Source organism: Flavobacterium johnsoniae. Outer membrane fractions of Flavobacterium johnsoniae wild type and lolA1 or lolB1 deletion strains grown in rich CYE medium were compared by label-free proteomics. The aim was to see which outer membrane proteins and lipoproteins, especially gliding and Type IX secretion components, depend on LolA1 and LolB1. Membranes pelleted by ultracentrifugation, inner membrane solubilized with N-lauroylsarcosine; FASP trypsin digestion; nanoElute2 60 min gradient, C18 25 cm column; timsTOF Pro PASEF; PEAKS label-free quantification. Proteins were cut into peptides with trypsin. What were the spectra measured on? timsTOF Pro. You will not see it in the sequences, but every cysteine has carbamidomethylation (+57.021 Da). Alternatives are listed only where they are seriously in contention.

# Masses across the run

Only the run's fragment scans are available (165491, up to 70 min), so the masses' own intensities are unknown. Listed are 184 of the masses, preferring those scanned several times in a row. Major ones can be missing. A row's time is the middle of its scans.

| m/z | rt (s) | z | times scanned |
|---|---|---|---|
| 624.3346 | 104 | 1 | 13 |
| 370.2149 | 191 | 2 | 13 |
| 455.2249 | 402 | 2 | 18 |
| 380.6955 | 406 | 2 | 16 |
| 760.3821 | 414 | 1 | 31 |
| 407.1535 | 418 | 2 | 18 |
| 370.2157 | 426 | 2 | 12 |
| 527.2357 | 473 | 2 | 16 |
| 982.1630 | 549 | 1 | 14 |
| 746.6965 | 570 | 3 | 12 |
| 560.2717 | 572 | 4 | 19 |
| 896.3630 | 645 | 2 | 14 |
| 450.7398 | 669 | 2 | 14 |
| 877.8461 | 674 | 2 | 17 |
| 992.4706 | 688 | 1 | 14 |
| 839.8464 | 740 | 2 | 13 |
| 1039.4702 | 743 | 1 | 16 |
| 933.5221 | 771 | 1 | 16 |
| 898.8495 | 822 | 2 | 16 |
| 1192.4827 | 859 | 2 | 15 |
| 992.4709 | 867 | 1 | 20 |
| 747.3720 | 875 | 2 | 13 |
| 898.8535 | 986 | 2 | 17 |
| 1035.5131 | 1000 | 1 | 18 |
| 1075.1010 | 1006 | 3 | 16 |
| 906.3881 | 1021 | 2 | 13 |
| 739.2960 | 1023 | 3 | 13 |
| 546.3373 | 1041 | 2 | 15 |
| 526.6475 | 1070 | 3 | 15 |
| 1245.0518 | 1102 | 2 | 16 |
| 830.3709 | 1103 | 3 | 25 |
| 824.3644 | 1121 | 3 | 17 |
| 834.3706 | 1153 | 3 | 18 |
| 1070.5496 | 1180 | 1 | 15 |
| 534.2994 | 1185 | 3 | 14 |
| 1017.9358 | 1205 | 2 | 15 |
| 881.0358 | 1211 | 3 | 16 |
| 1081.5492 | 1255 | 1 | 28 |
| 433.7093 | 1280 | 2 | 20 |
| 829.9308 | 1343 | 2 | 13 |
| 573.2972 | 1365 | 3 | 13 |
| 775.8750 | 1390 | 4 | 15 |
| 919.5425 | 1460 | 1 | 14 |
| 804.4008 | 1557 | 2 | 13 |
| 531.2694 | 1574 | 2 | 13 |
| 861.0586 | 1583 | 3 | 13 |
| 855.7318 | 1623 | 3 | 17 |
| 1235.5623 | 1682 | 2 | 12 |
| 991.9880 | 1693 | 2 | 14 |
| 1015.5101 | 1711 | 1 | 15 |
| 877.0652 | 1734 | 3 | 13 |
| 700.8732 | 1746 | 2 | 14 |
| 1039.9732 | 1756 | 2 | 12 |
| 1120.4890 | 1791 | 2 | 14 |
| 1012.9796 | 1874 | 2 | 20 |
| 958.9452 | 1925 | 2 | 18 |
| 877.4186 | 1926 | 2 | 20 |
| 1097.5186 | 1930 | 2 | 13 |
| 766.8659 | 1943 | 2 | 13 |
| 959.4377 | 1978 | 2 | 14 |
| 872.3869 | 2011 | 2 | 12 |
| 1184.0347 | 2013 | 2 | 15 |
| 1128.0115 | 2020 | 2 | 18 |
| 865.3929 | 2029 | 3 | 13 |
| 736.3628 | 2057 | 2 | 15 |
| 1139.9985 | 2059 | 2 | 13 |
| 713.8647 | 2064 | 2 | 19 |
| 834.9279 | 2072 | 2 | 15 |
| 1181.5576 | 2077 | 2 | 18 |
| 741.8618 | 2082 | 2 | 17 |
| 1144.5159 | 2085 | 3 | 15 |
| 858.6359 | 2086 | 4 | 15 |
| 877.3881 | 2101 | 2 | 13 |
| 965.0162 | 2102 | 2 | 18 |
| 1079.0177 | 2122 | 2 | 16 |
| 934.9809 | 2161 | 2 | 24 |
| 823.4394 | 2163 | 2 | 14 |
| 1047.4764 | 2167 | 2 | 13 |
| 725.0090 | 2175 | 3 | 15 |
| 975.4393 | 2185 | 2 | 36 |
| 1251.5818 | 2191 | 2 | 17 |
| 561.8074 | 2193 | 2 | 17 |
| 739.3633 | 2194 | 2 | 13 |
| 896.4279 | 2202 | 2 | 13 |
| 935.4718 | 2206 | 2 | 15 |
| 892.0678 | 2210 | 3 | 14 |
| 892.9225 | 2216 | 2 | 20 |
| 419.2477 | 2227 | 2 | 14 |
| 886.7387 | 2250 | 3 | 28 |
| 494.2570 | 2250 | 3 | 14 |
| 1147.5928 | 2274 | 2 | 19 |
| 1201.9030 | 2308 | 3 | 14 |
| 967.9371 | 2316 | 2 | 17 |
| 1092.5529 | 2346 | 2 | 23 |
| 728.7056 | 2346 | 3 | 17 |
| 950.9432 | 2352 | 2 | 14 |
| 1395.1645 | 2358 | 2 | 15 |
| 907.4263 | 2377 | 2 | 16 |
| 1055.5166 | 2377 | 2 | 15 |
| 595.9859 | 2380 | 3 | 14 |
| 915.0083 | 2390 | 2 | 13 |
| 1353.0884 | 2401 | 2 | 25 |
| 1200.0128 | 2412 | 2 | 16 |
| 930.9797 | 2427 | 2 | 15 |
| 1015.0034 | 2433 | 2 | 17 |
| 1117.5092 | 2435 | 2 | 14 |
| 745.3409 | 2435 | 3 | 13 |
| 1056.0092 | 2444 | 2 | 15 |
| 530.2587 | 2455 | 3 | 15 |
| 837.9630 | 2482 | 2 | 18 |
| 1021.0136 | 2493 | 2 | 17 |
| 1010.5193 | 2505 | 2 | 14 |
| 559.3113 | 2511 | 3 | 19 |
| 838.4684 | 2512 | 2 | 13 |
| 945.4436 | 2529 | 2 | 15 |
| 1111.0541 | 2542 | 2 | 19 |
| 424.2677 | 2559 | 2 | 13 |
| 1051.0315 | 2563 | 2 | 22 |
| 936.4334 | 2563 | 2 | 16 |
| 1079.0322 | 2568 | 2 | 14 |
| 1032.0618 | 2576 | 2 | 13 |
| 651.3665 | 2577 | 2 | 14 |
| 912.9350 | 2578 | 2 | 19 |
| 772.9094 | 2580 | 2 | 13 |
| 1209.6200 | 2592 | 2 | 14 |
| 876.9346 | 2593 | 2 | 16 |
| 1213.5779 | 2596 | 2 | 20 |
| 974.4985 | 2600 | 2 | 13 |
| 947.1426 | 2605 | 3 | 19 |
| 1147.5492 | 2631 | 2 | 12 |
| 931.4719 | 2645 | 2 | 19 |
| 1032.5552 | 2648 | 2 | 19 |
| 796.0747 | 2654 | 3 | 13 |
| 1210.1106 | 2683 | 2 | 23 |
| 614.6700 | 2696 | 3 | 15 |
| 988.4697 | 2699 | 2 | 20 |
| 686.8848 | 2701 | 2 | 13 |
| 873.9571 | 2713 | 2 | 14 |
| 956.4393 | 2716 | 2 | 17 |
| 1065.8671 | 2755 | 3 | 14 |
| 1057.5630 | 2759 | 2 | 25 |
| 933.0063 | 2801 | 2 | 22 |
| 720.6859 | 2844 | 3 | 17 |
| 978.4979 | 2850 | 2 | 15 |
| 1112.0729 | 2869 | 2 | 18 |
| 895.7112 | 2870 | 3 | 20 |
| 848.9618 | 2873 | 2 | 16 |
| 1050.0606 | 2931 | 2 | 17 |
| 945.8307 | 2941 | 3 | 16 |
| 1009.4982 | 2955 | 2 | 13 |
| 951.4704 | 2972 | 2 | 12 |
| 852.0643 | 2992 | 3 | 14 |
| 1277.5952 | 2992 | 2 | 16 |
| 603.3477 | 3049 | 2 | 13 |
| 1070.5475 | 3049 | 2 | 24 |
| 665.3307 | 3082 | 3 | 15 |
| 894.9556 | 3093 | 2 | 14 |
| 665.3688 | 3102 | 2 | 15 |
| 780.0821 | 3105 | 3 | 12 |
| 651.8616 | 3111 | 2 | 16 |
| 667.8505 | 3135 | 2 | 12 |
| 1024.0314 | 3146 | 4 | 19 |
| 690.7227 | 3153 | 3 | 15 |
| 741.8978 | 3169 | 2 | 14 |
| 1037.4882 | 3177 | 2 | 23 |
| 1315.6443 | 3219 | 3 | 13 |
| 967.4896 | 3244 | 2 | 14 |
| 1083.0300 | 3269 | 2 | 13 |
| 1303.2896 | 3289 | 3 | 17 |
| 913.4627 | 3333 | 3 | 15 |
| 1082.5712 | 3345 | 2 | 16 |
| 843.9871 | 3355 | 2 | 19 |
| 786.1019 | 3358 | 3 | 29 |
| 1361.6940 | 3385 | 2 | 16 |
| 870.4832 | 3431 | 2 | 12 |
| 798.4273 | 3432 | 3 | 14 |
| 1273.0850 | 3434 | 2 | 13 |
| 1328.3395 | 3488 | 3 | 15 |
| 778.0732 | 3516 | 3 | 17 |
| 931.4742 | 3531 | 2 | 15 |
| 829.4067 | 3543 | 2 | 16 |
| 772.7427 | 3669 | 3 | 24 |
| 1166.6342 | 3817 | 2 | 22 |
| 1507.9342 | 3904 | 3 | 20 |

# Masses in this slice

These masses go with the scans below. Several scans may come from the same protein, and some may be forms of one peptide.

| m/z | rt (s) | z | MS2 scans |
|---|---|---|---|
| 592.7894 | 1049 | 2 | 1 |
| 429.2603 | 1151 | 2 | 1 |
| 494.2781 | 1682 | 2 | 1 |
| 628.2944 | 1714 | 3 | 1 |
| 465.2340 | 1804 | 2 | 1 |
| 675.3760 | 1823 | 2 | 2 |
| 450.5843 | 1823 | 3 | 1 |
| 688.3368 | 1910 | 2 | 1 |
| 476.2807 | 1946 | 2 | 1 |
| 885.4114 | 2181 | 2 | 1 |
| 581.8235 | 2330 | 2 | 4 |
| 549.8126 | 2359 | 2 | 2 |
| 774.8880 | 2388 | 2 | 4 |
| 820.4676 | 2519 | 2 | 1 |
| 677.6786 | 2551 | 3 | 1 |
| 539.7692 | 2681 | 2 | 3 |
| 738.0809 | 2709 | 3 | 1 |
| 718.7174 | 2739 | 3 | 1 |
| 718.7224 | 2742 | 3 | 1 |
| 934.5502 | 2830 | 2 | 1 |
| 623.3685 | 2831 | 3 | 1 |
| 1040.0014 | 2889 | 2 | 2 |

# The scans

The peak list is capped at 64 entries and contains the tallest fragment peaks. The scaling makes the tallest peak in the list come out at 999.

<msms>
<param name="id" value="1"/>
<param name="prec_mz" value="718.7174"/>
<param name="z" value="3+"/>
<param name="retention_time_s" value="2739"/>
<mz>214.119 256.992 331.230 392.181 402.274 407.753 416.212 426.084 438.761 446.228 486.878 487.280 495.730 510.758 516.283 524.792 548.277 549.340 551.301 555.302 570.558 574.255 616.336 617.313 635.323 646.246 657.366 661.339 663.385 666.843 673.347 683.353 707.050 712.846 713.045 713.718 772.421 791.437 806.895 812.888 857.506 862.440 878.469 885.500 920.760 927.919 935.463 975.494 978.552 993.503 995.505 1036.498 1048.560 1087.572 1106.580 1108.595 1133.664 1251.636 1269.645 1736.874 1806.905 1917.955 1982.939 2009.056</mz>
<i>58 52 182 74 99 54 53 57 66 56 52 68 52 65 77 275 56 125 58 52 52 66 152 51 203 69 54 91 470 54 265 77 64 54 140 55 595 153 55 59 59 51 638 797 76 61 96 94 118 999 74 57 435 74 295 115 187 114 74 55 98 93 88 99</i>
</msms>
Suggested sequence: KTSGLEGVLYIDSQNFAIAK
Confidence in the match: 0.99
Source protein: Carboxypeptidase-like regulatory domain-containing protein (Fjoh_0576, A5FMF7)
Assigned peaks: y3 331.230, internal-YID 392.181, y4 402.274, b5 487.280, b10-NH3²⁺ 516.283, b10²⁺ 524.792, y5 549.340, b6 616.336, y11²⁺ 635.323, y6 663.385, b7 673.347, y12-NH3²⁺ 683.353, precursor-NH3³⁺ 713.045, b8 772.421, y7 791.437, a9 857.506, y8 878.469, b9 885.500, y9-H2O 975.494, y9 993.503, b19-H2O²⁺ 995.505, b10 1048.560, y10 1106.580, y11-H2O 1251.636, y11 1269.645, b17-NH3 1806.905, y19-NH3 2009.056

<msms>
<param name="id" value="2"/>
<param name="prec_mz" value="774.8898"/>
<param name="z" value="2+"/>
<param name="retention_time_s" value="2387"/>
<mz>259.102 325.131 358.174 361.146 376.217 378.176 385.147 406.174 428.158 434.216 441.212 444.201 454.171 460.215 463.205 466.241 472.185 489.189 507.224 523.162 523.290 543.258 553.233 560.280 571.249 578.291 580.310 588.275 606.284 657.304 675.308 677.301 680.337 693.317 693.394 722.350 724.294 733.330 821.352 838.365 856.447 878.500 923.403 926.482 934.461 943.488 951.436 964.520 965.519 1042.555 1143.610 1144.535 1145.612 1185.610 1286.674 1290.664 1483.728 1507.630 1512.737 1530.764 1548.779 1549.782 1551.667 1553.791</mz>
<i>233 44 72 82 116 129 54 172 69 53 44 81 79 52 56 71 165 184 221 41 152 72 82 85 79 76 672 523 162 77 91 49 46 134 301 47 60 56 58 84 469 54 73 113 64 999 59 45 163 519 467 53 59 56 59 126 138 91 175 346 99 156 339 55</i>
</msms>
Suggested sequence: SGNFTVSYIGFQTK
Confidence in the match: 0.99
Source protein: Carboxypeptidase-like regulatory domain-containing protein (Fjoh_0576, A5FMF7)
Assigned peaks: b3 259.102, y3 376.217, a4 378.176, b4 406.174, b5 507.224, y4 523.290, a6 578.291, y5 580.310, b6-H2O 588.275, b6 606.284, b7-H2O 675.308, b7 693.317, y6 693.394, b8-H2O 838.365, y7 856.447, y8 943.488, y9 1042.555, y10 1143.610, y11 1290.664

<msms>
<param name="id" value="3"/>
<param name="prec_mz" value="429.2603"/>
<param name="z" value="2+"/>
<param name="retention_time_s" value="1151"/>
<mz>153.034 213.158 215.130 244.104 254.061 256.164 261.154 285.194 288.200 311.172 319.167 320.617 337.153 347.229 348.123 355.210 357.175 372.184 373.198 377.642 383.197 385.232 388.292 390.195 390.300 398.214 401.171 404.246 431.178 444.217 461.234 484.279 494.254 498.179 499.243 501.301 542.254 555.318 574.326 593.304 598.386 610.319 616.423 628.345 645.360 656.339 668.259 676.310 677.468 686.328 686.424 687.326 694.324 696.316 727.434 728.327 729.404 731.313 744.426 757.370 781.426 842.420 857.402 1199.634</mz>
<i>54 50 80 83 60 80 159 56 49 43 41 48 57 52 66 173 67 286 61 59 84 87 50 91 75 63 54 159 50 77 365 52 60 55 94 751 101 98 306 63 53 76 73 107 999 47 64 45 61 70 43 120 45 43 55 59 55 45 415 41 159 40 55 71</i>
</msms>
Suggested sequence: IVALAENK
Confidence in the match: 0.99
Source protein: Carboxypeptidase-like regulatory domain-containing protein (Fjoh_0576, A5FMF7)
Assigned peaks: b2 213.158, internal-ALA 256.164, y2 261.154, y3-H2O 372.184, y3 390.195, y4-NH3 444.217, y4 461.234, y5 574.326, y6 645.360, y7 744.426
Likely co-fragmented peptide: ENIPGVTK/2 at m/z 429.24, with y3 347.229, b3 357.175, y4 404.246, y5 501.301, b6 610.319

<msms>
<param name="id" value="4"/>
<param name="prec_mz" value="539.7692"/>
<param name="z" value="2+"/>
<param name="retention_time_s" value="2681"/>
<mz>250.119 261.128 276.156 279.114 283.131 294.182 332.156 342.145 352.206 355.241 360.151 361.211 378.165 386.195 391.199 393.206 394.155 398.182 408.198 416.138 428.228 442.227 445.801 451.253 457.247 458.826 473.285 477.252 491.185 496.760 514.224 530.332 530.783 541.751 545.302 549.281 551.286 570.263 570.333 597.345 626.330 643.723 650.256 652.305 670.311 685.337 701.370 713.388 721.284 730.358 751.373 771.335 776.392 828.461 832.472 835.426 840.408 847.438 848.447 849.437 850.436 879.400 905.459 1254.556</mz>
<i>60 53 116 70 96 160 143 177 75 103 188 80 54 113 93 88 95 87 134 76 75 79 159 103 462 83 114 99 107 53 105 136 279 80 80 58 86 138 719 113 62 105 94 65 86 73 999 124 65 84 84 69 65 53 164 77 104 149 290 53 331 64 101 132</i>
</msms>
Suggested sequence: ETFMIYFK
Confidence in the match: 0.99
Source protein: Carboxypeptidase-like regulatory domain-containing protein (Fjoh_0576, A5FMF7)
Assigned peaks: y2 294.182, b3-H2O 360.151, b3 378.165, internal-MIY 408.198, y3 457.247, y4 570.333, y5 701.370, y6 848.447

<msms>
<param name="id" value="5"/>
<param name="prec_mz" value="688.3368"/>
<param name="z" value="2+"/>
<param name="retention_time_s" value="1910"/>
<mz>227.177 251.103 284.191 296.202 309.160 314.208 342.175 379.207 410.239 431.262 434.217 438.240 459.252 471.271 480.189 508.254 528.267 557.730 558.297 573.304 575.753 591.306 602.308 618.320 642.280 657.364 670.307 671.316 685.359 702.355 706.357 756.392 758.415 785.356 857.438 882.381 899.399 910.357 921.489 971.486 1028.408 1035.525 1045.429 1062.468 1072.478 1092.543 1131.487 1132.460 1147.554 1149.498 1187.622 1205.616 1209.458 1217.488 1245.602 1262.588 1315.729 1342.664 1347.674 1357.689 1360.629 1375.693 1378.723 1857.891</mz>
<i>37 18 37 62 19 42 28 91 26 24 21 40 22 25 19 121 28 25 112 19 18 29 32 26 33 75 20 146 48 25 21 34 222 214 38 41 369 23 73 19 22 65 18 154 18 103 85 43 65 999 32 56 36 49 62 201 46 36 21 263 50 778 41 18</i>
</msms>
Suggested sequence: IISYNNYEGFR
Confidence in the match: 0.99
Source protein: Carboxypeptidase-like regulatory domain-containing protein (Fjoh_0576, A5FMF7)
Assigned peaks: b2 227.177, internal-SY 251.103, b3-H2O 296.202, b3 314.208, y3 379.207, b4-H2O 459.252, y4 508.254, b5-H2O 573.304, b5 591.306, y5 671.316, y6 785.356, y7-NH3 882.381, y7 899.399, y8-NH3 1045.429, y8 1062.468, y9-H2O 1131.487, y9-NH3 1132.460, y9 1149.498, y10 1262.588
Likely co-fragmented peptide: LGIGNYTVSQAPR/2 at m/z 688.37, with y4 471.271, y5 558.297, y7 758.415, y9 1035.525, y10 1092.543

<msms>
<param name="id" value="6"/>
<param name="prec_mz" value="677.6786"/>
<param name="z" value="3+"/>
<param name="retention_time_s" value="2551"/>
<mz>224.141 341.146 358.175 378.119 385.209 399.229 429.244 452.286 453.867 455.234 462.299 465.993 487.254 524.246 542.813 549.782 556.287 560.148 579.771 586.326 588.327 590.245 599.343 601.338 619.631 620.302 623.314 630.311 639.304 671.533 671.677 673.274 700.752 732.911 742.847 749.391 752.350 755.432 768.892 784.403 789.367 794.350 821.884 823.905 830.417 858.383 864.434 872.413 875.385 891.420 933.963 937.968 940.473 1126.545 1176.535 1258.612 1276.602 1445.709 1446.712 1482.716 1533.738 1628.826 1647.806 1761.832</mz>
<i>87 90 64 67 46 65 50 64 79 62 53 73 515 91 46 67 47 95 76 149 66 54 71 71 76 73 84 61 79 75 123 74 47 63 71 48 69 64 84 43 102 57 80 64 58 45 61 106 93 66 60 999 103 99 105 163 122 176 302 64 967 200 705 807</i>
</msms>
Suggested sequence: GVLDISGIHEFNYVPNEK
Confidence in the match: 0.99
Source protein: Carboxypeptidase-like regulatory domain-containing protein (Fjoh_0576, A5FMF7)
Assigned peaks: internal-PNE 341.146, b4 385.209, y4 487.254, y5 586.326, precursor-H2O³⁺ 671.677, y6 749.391, b8 755.432, y14²⁺ 823.905, y15-H2O²⁺ 872.413, b17-H2O²⁺ 933.963, y16²⁺ 937.968, y10 1276.602, b13 1445.709, y12 1446.712, y13 1533.738, y14-H2O 1628.826, y15 1761.832

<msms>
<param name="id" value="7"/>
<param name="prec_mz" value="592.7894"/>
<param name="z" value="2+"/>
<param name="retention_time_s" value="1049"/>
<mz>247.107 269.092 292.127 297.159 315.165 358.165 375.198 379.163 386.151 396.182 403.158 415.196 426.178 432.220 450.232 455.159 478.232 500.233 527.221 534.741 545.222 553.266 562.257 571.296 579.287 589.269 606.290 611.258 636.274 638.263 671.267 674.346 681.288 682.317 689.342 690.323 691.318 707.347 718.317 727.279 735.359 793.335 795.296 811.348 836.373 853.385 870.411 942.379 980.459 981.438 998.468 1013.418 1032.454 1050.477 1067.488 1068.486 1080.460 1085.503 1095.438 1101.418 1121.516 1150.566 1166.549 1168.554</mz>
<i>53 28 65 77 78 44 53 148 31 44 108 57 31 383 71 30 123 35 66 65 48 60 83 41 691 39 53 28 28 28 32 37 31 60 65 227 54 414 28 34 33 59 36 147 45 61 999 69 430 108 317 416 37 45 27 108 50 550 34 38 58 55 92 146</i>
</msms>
Suggested sequence: VSQYQFGNNK
Confidence in the match: 0.99
Source protein: Carboxypeptidase-like regulatory domain-containing protein (Fjoh_0576, A5FMF7)
Assigned peaks: internal-QY 292.127, b3-H2O 297.159, b3 315.165, y3 375.198, internal-SQY 379.163, y4-NH3 415.196, y4 432.220, a4 450.232, b4 478.232, y9-NH3²⁺ 534.741, y5-NH3 562.257, y5 579.287, b5-NH3 589.269, b5 606.290, y6-NH3 690.323, y6 707.347, y7-NH3 853.385, y7 870.411, y8-NH3 981.438, y8 998.468, y9-H2O 1067.488, y9-NH3 1068.486, y9 1085.503

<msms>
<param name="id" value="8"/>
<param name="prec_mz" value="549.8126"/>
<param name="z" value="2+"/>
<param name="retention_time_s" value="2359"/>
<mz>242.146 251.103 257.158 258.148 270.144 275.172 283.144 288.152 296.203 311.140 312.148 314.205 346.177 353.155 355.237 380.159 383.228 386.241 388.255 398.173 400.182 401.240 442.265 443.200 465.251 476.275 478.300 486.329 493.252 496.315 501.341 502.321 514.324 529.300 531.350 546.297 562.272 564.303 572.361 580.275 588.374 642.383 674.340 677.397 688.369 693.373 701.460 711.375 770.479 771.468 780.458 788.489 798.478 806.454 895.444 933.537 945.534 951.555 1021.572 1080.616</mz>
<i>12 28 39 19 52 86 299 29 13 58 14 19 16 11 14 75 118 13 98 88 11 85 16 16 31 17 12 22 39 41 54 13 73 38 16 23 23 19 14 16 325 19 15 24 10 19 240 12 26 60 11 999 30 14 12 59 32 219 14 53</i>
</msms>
Suggested sequence: FYSISLIQK
Confidence in the match: 0.99
Source protein: Carboxypeptidase-like regulatory domain-containing protein (Fjoh_0576, A5FMF7)
Assigned peaks: internal-YS 251.103, y2-NH3 258.148, y2 275.172, a2 283.144, b2 311.140, internal-LIQ 355.237, b3-H2O 380.159, y3 388.255, b3 398.173, internal-SISL 401.240, internal-SLIQ 442.265, y4 501.341, b5-H2O 580.275, y5 588.374, y6 701.460, b6 711.375, y7-H2O 770.479, y7-NH3 771.468, y7 788.489, b7-H2O 806.454, y8-H2O 933.537, y8 951.555

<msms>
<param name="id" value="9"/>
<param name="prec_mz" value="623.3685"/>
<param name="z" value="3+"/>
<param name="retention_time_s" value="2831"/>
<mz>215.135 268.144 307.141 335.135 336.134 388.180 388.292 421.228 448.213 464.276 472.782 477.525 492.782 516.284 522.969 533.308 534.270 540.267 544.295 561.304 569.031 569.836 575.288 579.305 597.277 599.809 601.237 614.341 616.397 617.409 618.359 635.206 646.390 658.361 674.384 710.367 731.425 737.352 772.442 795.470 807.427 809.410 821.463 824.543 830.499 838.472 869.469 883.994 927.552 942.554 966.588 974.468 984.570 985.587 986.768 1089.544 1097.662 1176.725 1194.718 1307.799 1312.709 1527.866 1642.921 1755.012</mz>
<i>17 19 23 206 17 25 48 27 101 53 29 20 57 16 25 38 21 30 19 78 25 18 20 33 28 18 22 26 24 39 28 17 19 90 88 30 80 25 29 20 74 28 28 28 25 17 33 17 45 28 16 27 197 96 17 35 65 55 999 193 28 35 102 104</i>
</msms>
Suggested sequence: IINGYIPIGPVDLDLKK
Confidence in the match: 0.99
Source protein: Carboxypeptidase-like regulatory domain-containing protein (Fjoh_0576, A5FMF7)
Assigned peaks: internal-NGY 335.135, y3 388.292, y8²⁺ 464.276, y9²⁺ 492.782, a5 533.308, internal-PVDLD 540.267, b5 561.304, y5 616.397, a6 646.390, b6 674.384, y6 731.425, y15²⁺ 821.463, y7 830.499, y8 927.552, y9 984.570, y10 1097.662, y11 1194.718, y12 1307.799, y14 1527.866, y16 1755.012

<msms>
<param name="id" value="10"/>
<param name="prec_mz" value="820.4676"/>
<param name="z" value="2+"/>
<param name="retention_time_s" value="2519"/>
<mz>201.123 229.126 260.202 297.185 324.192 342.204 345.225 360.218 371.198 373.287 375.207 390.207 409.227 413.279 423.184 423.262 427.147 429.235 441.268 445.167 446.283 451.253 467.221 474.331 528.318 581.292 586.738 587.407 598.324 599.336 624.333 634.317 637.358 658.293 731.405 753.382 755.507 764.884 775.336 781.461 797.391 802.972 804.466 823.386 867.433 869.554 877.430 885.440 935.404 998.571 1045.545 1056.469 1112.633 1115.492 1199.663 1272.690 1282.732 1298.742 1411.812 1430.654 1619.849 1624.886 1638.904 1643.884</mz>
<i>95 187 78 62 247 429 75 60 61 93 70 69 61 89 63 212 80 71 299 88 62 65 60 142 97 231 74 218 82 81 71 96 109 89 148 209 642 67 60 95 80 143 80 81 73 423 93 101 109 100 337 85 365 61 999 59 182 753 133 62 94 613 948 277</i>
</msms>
Suggested sequence: EVIVSNENPALTIIK
Confidence in the match: 0.99
Source protein: Carboxypeptidase-like regulatory domain-containing protein (Fjoh_0576, A5FMF7)
Assigned peaks: a2 201.123, y2 260.202, b3-H2O 324.192, b3 342.204, y3 373.287, a4 413.279, b4-H2O 423.262, b4 441.268, internal-SNEN 445.167, y4 474.331, y5 587.407, b6-H2O 624.333, b7-H2O 753.382, y7 755.507, b8-H2O 867.433, y8 869.554, b8 885.440, y9 998.571, y10 1112.633, y11 1199.663, y12 1298.742, y13 1411.812

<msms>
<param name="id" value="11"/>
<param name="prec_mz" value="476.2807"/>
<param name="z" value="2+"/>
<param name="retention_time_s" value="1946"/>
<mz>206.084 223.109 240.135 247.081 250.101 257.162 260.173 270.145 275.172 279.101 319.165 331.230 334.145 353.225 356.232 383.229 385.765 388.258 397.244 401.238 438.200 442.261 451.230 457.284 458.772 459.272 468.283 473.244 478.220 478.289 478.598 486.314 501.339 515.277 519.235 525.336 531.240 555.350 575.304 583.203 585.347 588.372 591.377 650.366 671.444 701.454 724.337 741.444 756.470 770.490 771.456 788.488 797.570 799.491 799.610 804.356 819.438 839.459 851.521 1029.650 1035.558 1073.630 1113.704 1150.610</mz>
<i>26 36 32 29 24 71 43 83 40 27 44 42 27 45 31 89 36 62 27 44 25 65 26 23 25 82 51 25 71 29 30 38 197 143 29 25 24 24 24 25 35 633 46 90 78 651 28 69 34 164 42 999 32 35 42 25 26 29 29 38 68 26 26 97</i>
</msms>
Compared with scan 8, the neutral mass is about 147.06 Da lighter. Shared peaks include that scan's y2, y3, y4, y5, y6 and y7.
Suggested sequence: YSISLIQK
Confidence in the match: 0.99
Source protein: Carboxypeptidase-like regulatory domain-containing protein (Fjoh_0576, A5FMF7)
Assigned peaks: a2 223.109, y2-H2O 257.162, y2 275.172, y3 388.258, internal-SISL 401.238, y4 501.339, y5 588.372, y6 701.454, y7-NH3 771.456, y7 788.488

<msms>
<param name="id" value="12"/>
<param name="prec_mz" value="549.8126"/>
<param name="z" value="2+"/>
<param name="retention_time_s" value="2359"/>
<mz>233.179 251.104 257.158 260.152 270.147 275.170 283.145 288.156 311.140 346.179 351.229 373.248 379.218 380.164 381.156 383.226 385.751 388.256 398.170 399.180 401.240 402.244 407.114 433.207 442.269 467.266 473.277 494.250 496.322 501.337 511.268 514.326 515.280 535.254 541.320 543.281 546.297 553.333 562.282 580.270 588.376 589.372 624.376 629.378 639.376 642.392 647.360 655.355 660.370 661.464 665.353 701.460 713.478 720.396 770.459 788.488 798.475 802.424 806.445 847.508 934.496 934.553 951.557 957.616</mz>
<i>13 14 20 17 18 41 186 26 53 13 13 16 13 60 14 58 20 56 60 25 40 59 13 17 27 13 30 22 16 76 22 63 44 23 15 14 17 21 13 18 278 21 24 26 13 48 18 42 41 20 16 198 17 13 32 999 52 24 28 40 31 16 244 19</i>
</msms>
Same precursor as scan 8 and at about the same time. Recurring here: scan 8's b3, y2, y3, y4, y5, y6, y7 and y8.
Suggested sequence: FYSISLIQK
Confidence in the match: 0.99
Source protein: Carboxypeptidase-like regulatory domain-containing protein (Fjoh_0576, A5FMF7)
Assigned peaks: internal-YS 251.104, internal-SIS-H2O 270.147, y2 275.170, a2 283.145, internal-SIS 288.156, b2 311.140, y6²⁺ 351.229, b3-H2O 380.164, y3 388.256, b3 398.170, internal-SISL 401.240, internal-SLIQ 442.269, y8-H2O²⁺ 467.266, y4 501.337, b5-H2O 580.270, y5 588.376, y6 701.460, y7 788.488, b7-H2O 806.445, b8-H2O 934.496, y8 951.557

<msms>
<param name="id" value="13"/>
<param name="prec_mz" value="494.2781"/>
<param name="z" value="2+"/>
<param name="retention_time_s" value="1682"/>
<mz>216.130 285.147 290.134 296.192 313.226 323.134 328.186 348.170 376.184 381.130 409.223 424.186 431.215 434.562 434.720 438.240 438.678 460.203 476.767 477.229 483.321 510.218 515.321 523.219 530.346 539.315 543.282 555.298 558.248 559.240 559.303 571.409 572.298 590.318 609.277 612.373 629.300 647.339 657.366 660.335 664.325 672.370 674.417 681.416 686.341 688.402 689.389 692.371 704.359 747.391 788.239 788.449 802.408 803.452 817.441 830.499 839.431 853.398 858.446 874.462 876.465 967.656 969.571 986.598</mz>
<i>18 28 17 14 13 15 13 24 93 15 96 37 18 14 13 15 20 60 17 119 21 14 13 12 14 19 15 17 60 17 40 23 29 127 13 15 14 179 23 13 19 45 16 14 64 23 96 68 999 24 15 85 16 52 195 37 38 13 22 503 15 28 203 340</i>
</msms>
Suggested sequence: LGLGGITNDK
Confidence in the match: 0.99
Source protein: Carboxypeptidase-like regulatory domain-containing protein (Fjoh_0576, A5FMF7)
Assigned peaks: y3 376.184, y8²⁺ 409.223, y4-NH3 460.203, y4 477.229, y5-H2O 572.298, y5 590.318, b7 612.373, y6 647.339, y7-H2O 686.341, y7 704.359, y8 817.441, y9 874.462

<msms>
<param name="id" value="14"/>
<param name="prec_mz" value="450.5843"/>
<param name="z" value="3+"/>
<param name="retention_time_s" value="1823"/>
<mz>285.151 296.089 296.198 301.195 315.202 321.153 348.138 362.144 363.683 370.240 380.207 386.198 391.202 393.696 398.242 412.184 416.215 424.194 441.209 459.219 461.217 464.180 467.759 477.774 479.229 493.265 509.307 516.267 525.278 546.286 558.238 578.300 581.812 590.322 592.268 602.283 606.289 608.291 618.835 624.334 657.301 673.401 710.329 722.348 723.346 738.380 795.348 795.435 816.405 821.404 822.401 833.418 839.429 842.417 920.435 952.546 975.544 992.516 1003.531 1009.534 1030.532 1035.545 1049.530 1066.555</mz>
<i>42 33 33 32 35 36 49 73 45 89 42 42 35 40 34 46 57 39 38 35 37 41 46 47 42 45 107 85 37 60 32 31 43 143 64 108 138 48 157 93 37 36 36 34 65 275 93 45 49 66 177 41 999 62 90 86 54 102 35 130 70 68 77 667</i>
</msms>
Compared with scan 13, the neutral mass is about 362.19 Da heavier. Moved by the same mass, divided by the ion's charge: that scan's y3 to 738.380 (y6 here), y4 to 839.429 (y7 here), y6 to 1009.534 (y9 here), y7 to 1066.555 (y10 here), y8²⁺ to 590.322 (y11²⁺ here).
Suggested sequence: LGLGGITNDKFSK
Confidence in the match: 0.99
Source protein: Carboxypeptidase-like regulatory domain-containing protein (Fjoh_0576, A5FMF7)
Assigned peaks: b5 398.242, internal-TNDK 459.219, y8-H2O²⁺ 467.759, y4 509.307, y11-NH3²⁺ 581.812, y11²⁺ 590.322, y12²⁺ 618.835, y5 624.334, y6 738.380, y7-NH3 822.401, y7 839.429, y9-NH3 992.516, y9 1009.534, y10-NH3 1049.530, y10 1066.555

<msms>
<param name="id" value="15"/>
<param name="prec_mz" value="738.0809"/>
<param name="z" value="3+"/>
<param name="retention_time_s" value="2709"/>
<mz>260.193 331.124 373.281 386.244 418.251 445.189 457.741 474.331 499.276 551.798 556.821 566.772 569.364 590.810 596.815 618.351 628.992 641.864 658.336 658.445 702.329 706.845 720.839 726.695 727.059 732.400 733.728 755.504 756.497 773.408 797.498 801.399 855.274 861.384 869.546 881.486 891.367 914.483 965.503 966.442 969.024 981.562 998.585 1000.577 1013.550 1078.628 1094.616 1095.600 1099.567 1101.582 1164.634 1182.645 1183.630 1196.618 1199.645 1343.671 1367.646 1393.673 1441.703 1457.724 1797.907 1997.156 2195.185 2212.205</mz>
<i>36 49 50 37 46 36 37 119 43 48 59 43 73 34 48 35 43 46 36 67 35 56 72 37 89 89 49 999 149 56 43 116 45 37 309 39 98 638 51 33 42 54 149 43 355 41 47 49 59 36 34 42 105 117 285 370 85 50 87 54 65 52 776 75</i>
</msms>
Relative to scan 10, the neutral mass is about 572.30 Da heavier. Recurring here: that scan's y3, y4, y7, y8, y9 and y11. Shifted by that mass: that scan's b3 to 914.483 (b8 here), b4 to 1013.550 (b9 here), b8 to 1457.724 (b13 here).
Suggested sequence: TDDLKEVIVSNENPALTIIK
Confidence in the match: 0.99
Source protein: Carboxypeptidase-like regulatory domain-containing protein (Fjoh_0576, A5FMF7)
Assigned peaks: y2 260.193, internal-SNE 331.124, y3 373.281, b4 445.189, b8²⁺ 457.741, y4 474.331, y10²⁺ 556.821, y6 658.445, b6 702.329, b13-NH3²⁺ 720.839, precursor-NH3³⁺ 732.400, y7 755.504, a7 773.408, b7 801.399, y8 869.546, b8 914.483, y9-NH3 981.562, y9 998.585, b9 1013.550, y10-H2O 1094.616, y10-NH3 1095.600, y11-NH3 1182.645, b11-H2O 1196.618, y11 1199.645, b12 1343.671, b13 1457.724, precursor 2212.205

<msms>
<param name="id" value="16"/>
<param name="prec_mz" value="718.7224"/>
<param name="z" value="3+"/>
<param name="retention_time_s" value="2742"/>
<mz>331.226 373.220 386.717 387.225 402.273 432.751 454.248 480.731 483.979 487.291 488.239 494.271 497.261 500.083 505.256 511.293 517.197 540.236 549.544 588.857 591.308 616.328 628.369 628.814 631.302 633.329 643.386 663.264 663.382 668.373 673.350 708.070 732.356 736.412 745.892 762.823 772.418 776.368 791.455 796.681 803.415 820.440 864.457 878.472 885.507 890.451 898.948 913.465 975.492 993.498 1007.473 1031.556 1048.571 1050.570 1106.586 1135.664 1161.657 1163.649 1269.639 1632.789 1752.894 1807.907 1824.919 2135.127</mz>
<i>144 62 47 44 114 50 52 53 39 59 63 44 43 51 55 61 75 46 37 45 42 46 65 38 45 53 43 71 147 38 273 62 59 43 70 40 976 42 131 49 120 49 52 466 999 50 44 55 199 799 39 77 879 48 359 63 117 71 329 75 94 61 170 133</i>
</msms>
The same precursor as scan 1 and at about the same time. The peaks in common include that scan's b10, y4, y6, y7, y8, y9, y10 and y11.
Suggested sequence: KTSGLEGVLYIDSQNFAIAK
Confidence in the match: 0.99
Source protein: Carboxypeptidase-like regulatory domain-containing protein (Fjoh_0576, A5FMF7)
Assigned peaks: b8²⁺ 386.717, y4 402.273, b5 487.291, y9-H2O²⁺ 488.239, y9²⁺ 497.261, b6 616.328, y6 663.382, b7 673.350, b8 772.418, y7 791.455, b15²⁺ 803.415, y8 878.472, b9 885.507, y9-H2O 975.492, y9 993.498, b10-NH3 1031.556, b10 1048.571, y10 1106.586, b11 1161.657, y11 1269.639, b16 1752.894

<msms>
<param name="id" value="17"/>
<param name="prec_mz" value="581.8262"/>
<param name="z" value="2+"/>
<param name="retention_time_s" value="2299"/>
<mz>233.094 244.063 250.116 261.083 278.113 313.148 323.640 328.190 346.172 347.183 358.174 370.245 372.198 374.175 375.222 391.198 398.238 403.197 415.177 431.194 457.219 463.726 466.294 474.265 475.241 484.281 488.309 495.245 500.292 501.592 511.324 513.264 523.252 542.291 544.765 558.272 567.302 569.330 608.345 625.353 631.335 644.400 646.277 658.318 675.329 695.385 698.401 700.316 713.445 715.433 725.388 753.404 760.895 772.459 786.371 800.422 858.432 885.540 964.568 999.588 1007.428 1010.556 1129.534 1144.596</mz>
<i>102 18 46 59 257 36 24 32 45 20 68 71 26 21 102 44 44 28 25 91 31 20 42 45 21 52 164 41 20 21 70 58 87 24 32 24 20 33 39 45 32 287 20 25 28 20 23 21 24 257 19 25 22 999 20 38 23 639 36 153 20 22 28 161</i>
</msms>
Suggested sequence: YNLGAGVLLDK
Confidence in the match: 0.99
Source protein: Carboxypeptidase-like regulatory domain-containing protein (Fjoh_0576, A5FMF7)
Assigned peaks: a2 250.116, b2-NH3 261.083, b2 278.113, b3-NH3 374.175, y3 375.222, b3 391.198, b4-NH3 431.194, y4 488.309, y10²⁺ 500.292, b6-H2O 558.272, y6 644.400, b7-NH3 658.318, y7-NH3 698.401, y7 715.433, y8 772.459, y9 885.540, y10 999.588

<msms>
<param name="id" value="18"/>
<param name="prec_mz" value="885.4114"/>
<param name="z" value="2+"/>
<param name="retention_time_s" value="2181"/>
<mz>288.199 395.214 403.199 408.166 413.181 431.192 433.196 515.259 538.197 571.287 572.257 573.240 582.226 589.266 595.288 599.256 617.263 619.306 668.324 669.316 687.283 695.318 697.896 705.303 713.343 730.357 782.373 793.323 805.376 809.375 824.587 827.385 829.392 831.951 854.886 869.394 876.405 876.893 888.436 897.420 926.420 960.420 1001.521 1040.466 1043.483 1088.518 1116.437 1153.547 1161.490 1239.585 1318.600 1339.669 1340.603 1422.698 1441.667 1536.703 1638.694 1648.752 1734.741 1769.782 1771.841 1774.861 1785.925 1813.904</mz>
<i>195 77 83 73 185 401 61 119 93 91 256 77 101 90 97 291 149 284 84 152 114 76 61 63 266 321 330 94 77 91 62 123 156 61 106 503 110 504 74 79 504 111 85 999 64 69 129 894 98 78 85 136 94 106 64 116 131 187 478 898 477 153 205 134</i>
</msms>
Suggested sequence: NTNTWLNGSYTDDIR
Confidence in the match: 0.99
Source protein: Carboxypeptidase-like regulatory domain-containing protein (Fjoh_0576, A5FMF7)
Assigned peaks: y2 288.199, b4-H2O 413.181, b4 431.192, internal-NTWL 515.259, b5-H2O 599.256, b5 617.263, y5 619.306, b6 730.357, y6 782.373, y7 869.394, precursor-H2O²⁺ 876.405, precursor-NH3²⁺ 876.893, y8 926.420, y9 1040.466, y10 1153.547, y13-H2O 1536.703

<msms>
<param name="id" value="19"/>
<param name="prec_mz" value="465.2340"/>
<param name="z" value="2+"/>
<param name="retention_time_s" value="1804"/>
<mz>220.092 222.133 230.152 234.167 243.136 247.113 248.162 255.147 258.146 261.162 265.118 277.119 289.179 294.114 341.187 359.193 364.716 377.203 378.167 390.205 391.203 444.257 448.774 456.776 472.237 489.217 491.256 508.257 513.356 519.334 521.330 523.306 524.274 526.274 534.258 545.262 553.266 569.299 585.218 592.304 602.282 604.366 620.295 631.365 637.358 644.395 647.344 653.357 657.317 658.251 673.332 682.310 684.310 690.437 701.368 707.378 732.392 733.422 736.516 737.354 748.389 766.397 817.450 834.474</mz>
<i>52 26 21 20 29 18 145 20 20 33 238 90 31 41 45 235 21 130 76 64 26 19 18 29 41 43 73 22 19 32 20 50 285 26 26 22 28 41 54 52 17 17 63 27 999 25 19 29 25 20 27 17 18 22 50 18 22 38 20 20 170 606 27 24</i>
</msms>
Suggested sequence: YELFETK
Confidence in the match: 0.99
Source protein: Carboxypeptidase-like regulatory domain-containing protein (Fjoh_0576, A5FMF7)
Assigned peaks: y2-H2O 230.152, internal-EL 243.136, y2 248.162, internal-LF 261.162, a2 265.118, internal-FE 277.119, y3-H2O 359.193, y3 377.203, internal-FET 378.167, internal-ELF 390.205, y4 524.274, b4 553.266, y5 637.358, b5 682.310, y6-H2O 748.389, y6 766.397

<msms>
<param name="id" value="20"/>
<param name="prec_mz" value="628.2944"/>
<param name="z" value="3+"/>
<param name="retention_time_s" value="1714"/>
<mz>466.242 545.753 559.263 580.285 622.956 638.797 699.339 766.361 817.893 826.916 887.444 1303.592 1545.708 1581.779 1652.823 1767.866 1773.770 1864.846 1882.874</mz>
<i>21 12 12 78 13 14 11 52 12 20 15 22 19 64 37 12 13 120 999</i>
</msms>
Suggested sequence: DDAGKKPEEFWNQYR
Confidence in the match: 0.99
Source protein: Carboxypeptidase-like regulatory domain-containing protein (Fjoh_0576, A5FMF7)
Assigned peaks: y3 466.242, b10²⁺ 559.263, y4 580.285, y5 766.361, y13²⁺ 826.916, b11 1303.592, b13 1545.708, y12 1581.779, y13 1652.823, y14 1767.866, precursor 1882.874

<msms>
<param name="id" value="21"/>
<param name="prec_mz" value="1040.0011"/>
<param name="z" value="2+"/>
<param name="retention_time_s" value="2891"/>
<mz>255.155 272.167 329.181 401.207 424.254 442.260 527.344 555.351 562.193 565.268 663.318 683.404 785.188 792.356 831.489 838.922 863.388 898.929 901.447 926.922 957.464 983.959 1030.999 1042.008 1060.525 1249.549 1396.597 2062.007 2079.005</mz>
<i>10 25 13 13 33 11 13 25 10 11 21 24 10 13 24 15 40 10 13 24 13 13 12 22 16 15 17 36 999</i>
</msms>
Suggested sequence: ILGGTIQFDGDVAEDFEPR
Confidence in the match: 0.99
Source protein: Carboxypeptidase-like regulatory domain-containing protein (Fjoh_0576, A5FMF7)
Assigned peaks: y2 272.167, y3 401.207, b5-H2O 424.254, b5 442.260, b6 555.351, y5 663.318, b7 683.404, y6 792.356, y7 863.388, y17²⁺ 926.922, precursor-H2O²⁺ 1030.999, y11 1249.549, y12 1396.597, precursor 2079.005

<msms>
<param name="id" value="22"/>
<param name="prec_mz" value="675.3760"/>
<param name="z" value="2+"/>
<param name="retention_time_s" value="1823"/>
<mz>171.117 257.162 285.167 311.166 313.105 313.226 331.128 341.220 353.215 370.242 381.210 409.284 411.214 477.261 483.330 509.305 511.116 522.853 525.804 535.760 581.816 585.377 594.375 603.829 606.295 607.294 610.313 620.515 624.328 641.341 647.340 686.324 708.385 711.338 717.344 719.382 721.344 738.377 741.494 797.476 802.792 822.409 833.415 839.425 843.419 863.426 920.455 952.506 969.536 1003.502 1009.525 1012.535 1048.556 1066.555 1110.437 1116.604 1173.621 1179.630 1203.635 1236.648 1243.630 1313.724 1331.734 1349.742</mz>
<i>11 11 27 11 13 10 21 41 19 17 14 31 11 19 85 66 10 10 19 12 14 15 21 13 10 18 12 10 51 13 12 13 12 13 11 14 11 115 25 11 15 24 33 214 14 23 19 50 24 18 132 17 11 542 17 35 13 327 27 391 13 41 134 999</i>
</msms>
Same neutral mass as scan 14, at another charge and at about the same time. Shared peaks include that scan's y4, y5, y6, y7, y9 and y10.
Suggested sequence: LGLGGITNDKFSK
Confidence in the match: 0.99
Source protein: Carboxypeptidase-like regulatory domain-containing protein (Fjoh_0576, A5FMF7)
Assigned peaks: b4 341.220, y3 381.210, y7-H2O²⁺ 411.214, y4 509.305, y11-NH3²⁺ 581.816, y12-NH3²⁺ 610.313, y5 624.328, y6-NH3 721.344, y6 738.377, y7-NH3 822.409, y7 839.425, y8 952.506, b10 969.536, y9 1009.525, y10-H2O 1048.556, y10 1066.555, b11 1116.604, y11 1179.630, b12 1203.635, y12 1236.648, precursor 1349.742

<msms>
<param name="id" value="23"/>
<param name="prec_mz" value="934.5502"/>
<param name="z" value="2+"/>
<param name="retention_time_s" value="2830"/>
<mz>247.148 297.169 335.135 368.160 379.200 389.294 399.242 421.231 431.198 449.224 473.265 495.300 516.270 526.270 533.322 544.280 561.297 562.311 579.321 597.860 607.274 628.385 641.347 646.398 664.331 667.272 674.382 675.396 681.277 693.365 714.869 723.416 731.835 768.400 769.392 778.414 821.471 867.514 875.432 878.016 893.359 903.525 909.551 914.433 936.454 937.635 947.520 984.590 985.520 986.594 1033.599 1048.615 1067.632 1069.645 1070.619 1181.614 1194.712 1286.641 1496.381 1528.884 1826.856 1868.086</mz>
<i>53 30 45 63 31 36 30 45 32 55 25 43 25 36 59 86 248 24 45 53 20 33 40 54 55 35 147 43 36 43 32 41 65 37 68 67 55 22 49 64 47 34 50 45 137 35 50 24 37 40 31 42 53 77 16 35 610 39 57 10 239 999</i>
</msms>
The same neutral mass as scan 9, at another charge and at about the same time. Shared peaks include that scan's b5, b6, y9, y11 and y15²⁺.
Suggested sequence: IINGYIPIGPVDLDLKK
Confidence in the match: 0.90
Source protein: Carboxypeptidase-like regulatory domain-containing protein (Fjoh_0576, A5FMF7)
Assigned peaks: internal-NGY 335.135, b5-NH3 544.280, b5 561.297, y11²⁺ 597.860, a6 646.398, b6 674.382, y15²⁺ 821.471, b8-NH3 867.514, y16²⁺ 878.016, y8-H2O 909.551, y9 984.590, y11 1194.712, precursor 1868.086

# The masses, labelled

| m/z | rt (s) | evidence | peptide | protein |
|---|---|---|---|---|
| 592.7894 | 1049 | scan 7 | VSQYQFGNNK | Carboxypeptidase-like regulatory domain-containing protein (A5FMF7) |
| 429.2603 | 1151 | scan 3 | IVALAENK | Carboxypeptidase-like regulatory domain-containing protein (A5FMF7) |
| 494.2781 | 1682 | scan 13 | LGLGGITNDK | Carboxypeptidase-like regulatory domain-containing protein (A5FMF7) |
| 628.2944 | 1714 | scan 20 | DDAGKKPEEFWNQYR | Carboxypeptidase-like regulatory domain-containing protein (A5FMF7) |
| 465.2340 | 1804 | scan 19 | YELFETK | Carboxypeptidase-like regulatory domain-containing protein (A5FMF7) |
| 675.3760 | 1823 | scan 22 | LGLGGITNDKFSK | Carboxypeptidase-like regulatory domain-containing protein (A5FMF7) |
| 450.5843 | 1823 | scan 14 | LGLGGITNDKFSK | Carboxypeptidase-like regulatory domain-containing protein (A5FMF7) |
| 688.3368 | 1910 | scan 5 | IISYNNYEGFR | Carboxypeptidase-like regulatory domain-containing protein (A5FMF7) |
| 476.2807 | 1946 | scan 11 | YSISLIQK | Carboxypeptidase-like regulatory domain-containing protein (A5FMF7) |
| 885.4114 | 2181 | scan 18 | NTNTWLNGSYTDDIR | Carboxypeptidase-like regulatory domain-containing protein (A5FMF7) |
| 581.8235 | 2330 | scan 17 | YNLGAGVLLDK | Carboxypeptidase-like regulatory domain-containing protein (A5FMF7) |
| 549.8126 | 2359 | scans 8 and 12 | FYSISLIQK | Carboxypeptidase-like regulatory domain-containing protein (A5FMF7) |
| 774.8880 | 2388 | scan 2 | SGNFTVSYIGFQTK | Carboxypeptidase-like regulatory domain-containing protein (A5FMF7) |
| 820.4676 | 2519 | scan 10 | EVIVSNENPALTIIK | Carboxypeptidase-like regulatory domain-containing protein (A5FMF7) |
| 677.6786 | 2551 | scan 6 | GVLDISGIHEFNYVPNEK | Carboxypeptidase-like regulatory domain-containing protein (A5FMF7) |
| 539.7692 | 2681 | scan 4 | ETFMIYFK | Carboxypeptidase-like regulatory domain-containing protein (A5FMF7) |
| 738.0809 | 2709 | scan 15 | TDDLKEVIVSNENPALTIIK | Carboxypeptidase-like regulatory domain-containing protein (A5FMF7) |
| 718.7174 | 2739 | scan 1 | KTSGLEGVLYIDSQNFAIAK | Carboxypeptidase-like regulatory domain-containing protein (A5FMF7) |
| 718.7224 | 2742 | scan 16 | KTSGLEGVLYIDSQNFAIAK | Carboxypeptidase-like regulatory domain-containing protein (A5FMF7) |
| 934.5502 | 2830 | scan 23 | IINGYIPIGPVDLDLKK | Carboxypeptidase-like regulatory domain-containing protein (A5FMF7) |
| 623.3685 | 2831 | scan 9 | IINGYIPIGPVDLDLKK | Carboxypeptidase-like regulatory domain-containing protein (A5FMF7) |
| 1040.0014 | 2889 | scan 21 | ILGGTIQFDGDVAEDFEPR | Carboxypeptidase-like regulatory domain-containing protein (A5FMF7) |

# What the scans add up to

- Scans 1, 2, 3, 4, 5, 6, 7, 8, 9, 10, 11, 12, 13, 14, 15, 16, 17, 18, 19, 20, 21, 22 and 23: 19 peptides of Carboxypeptidase-like regulatory domain-containing protein (Fjoh_0576, A5FMF7). These scans cover residues 62-83, 85-113, 190-199, 234-240, 267-274, 280-299, 306-323, 345-363, 401-415, 449-489 and 508-533 of its 831 residues.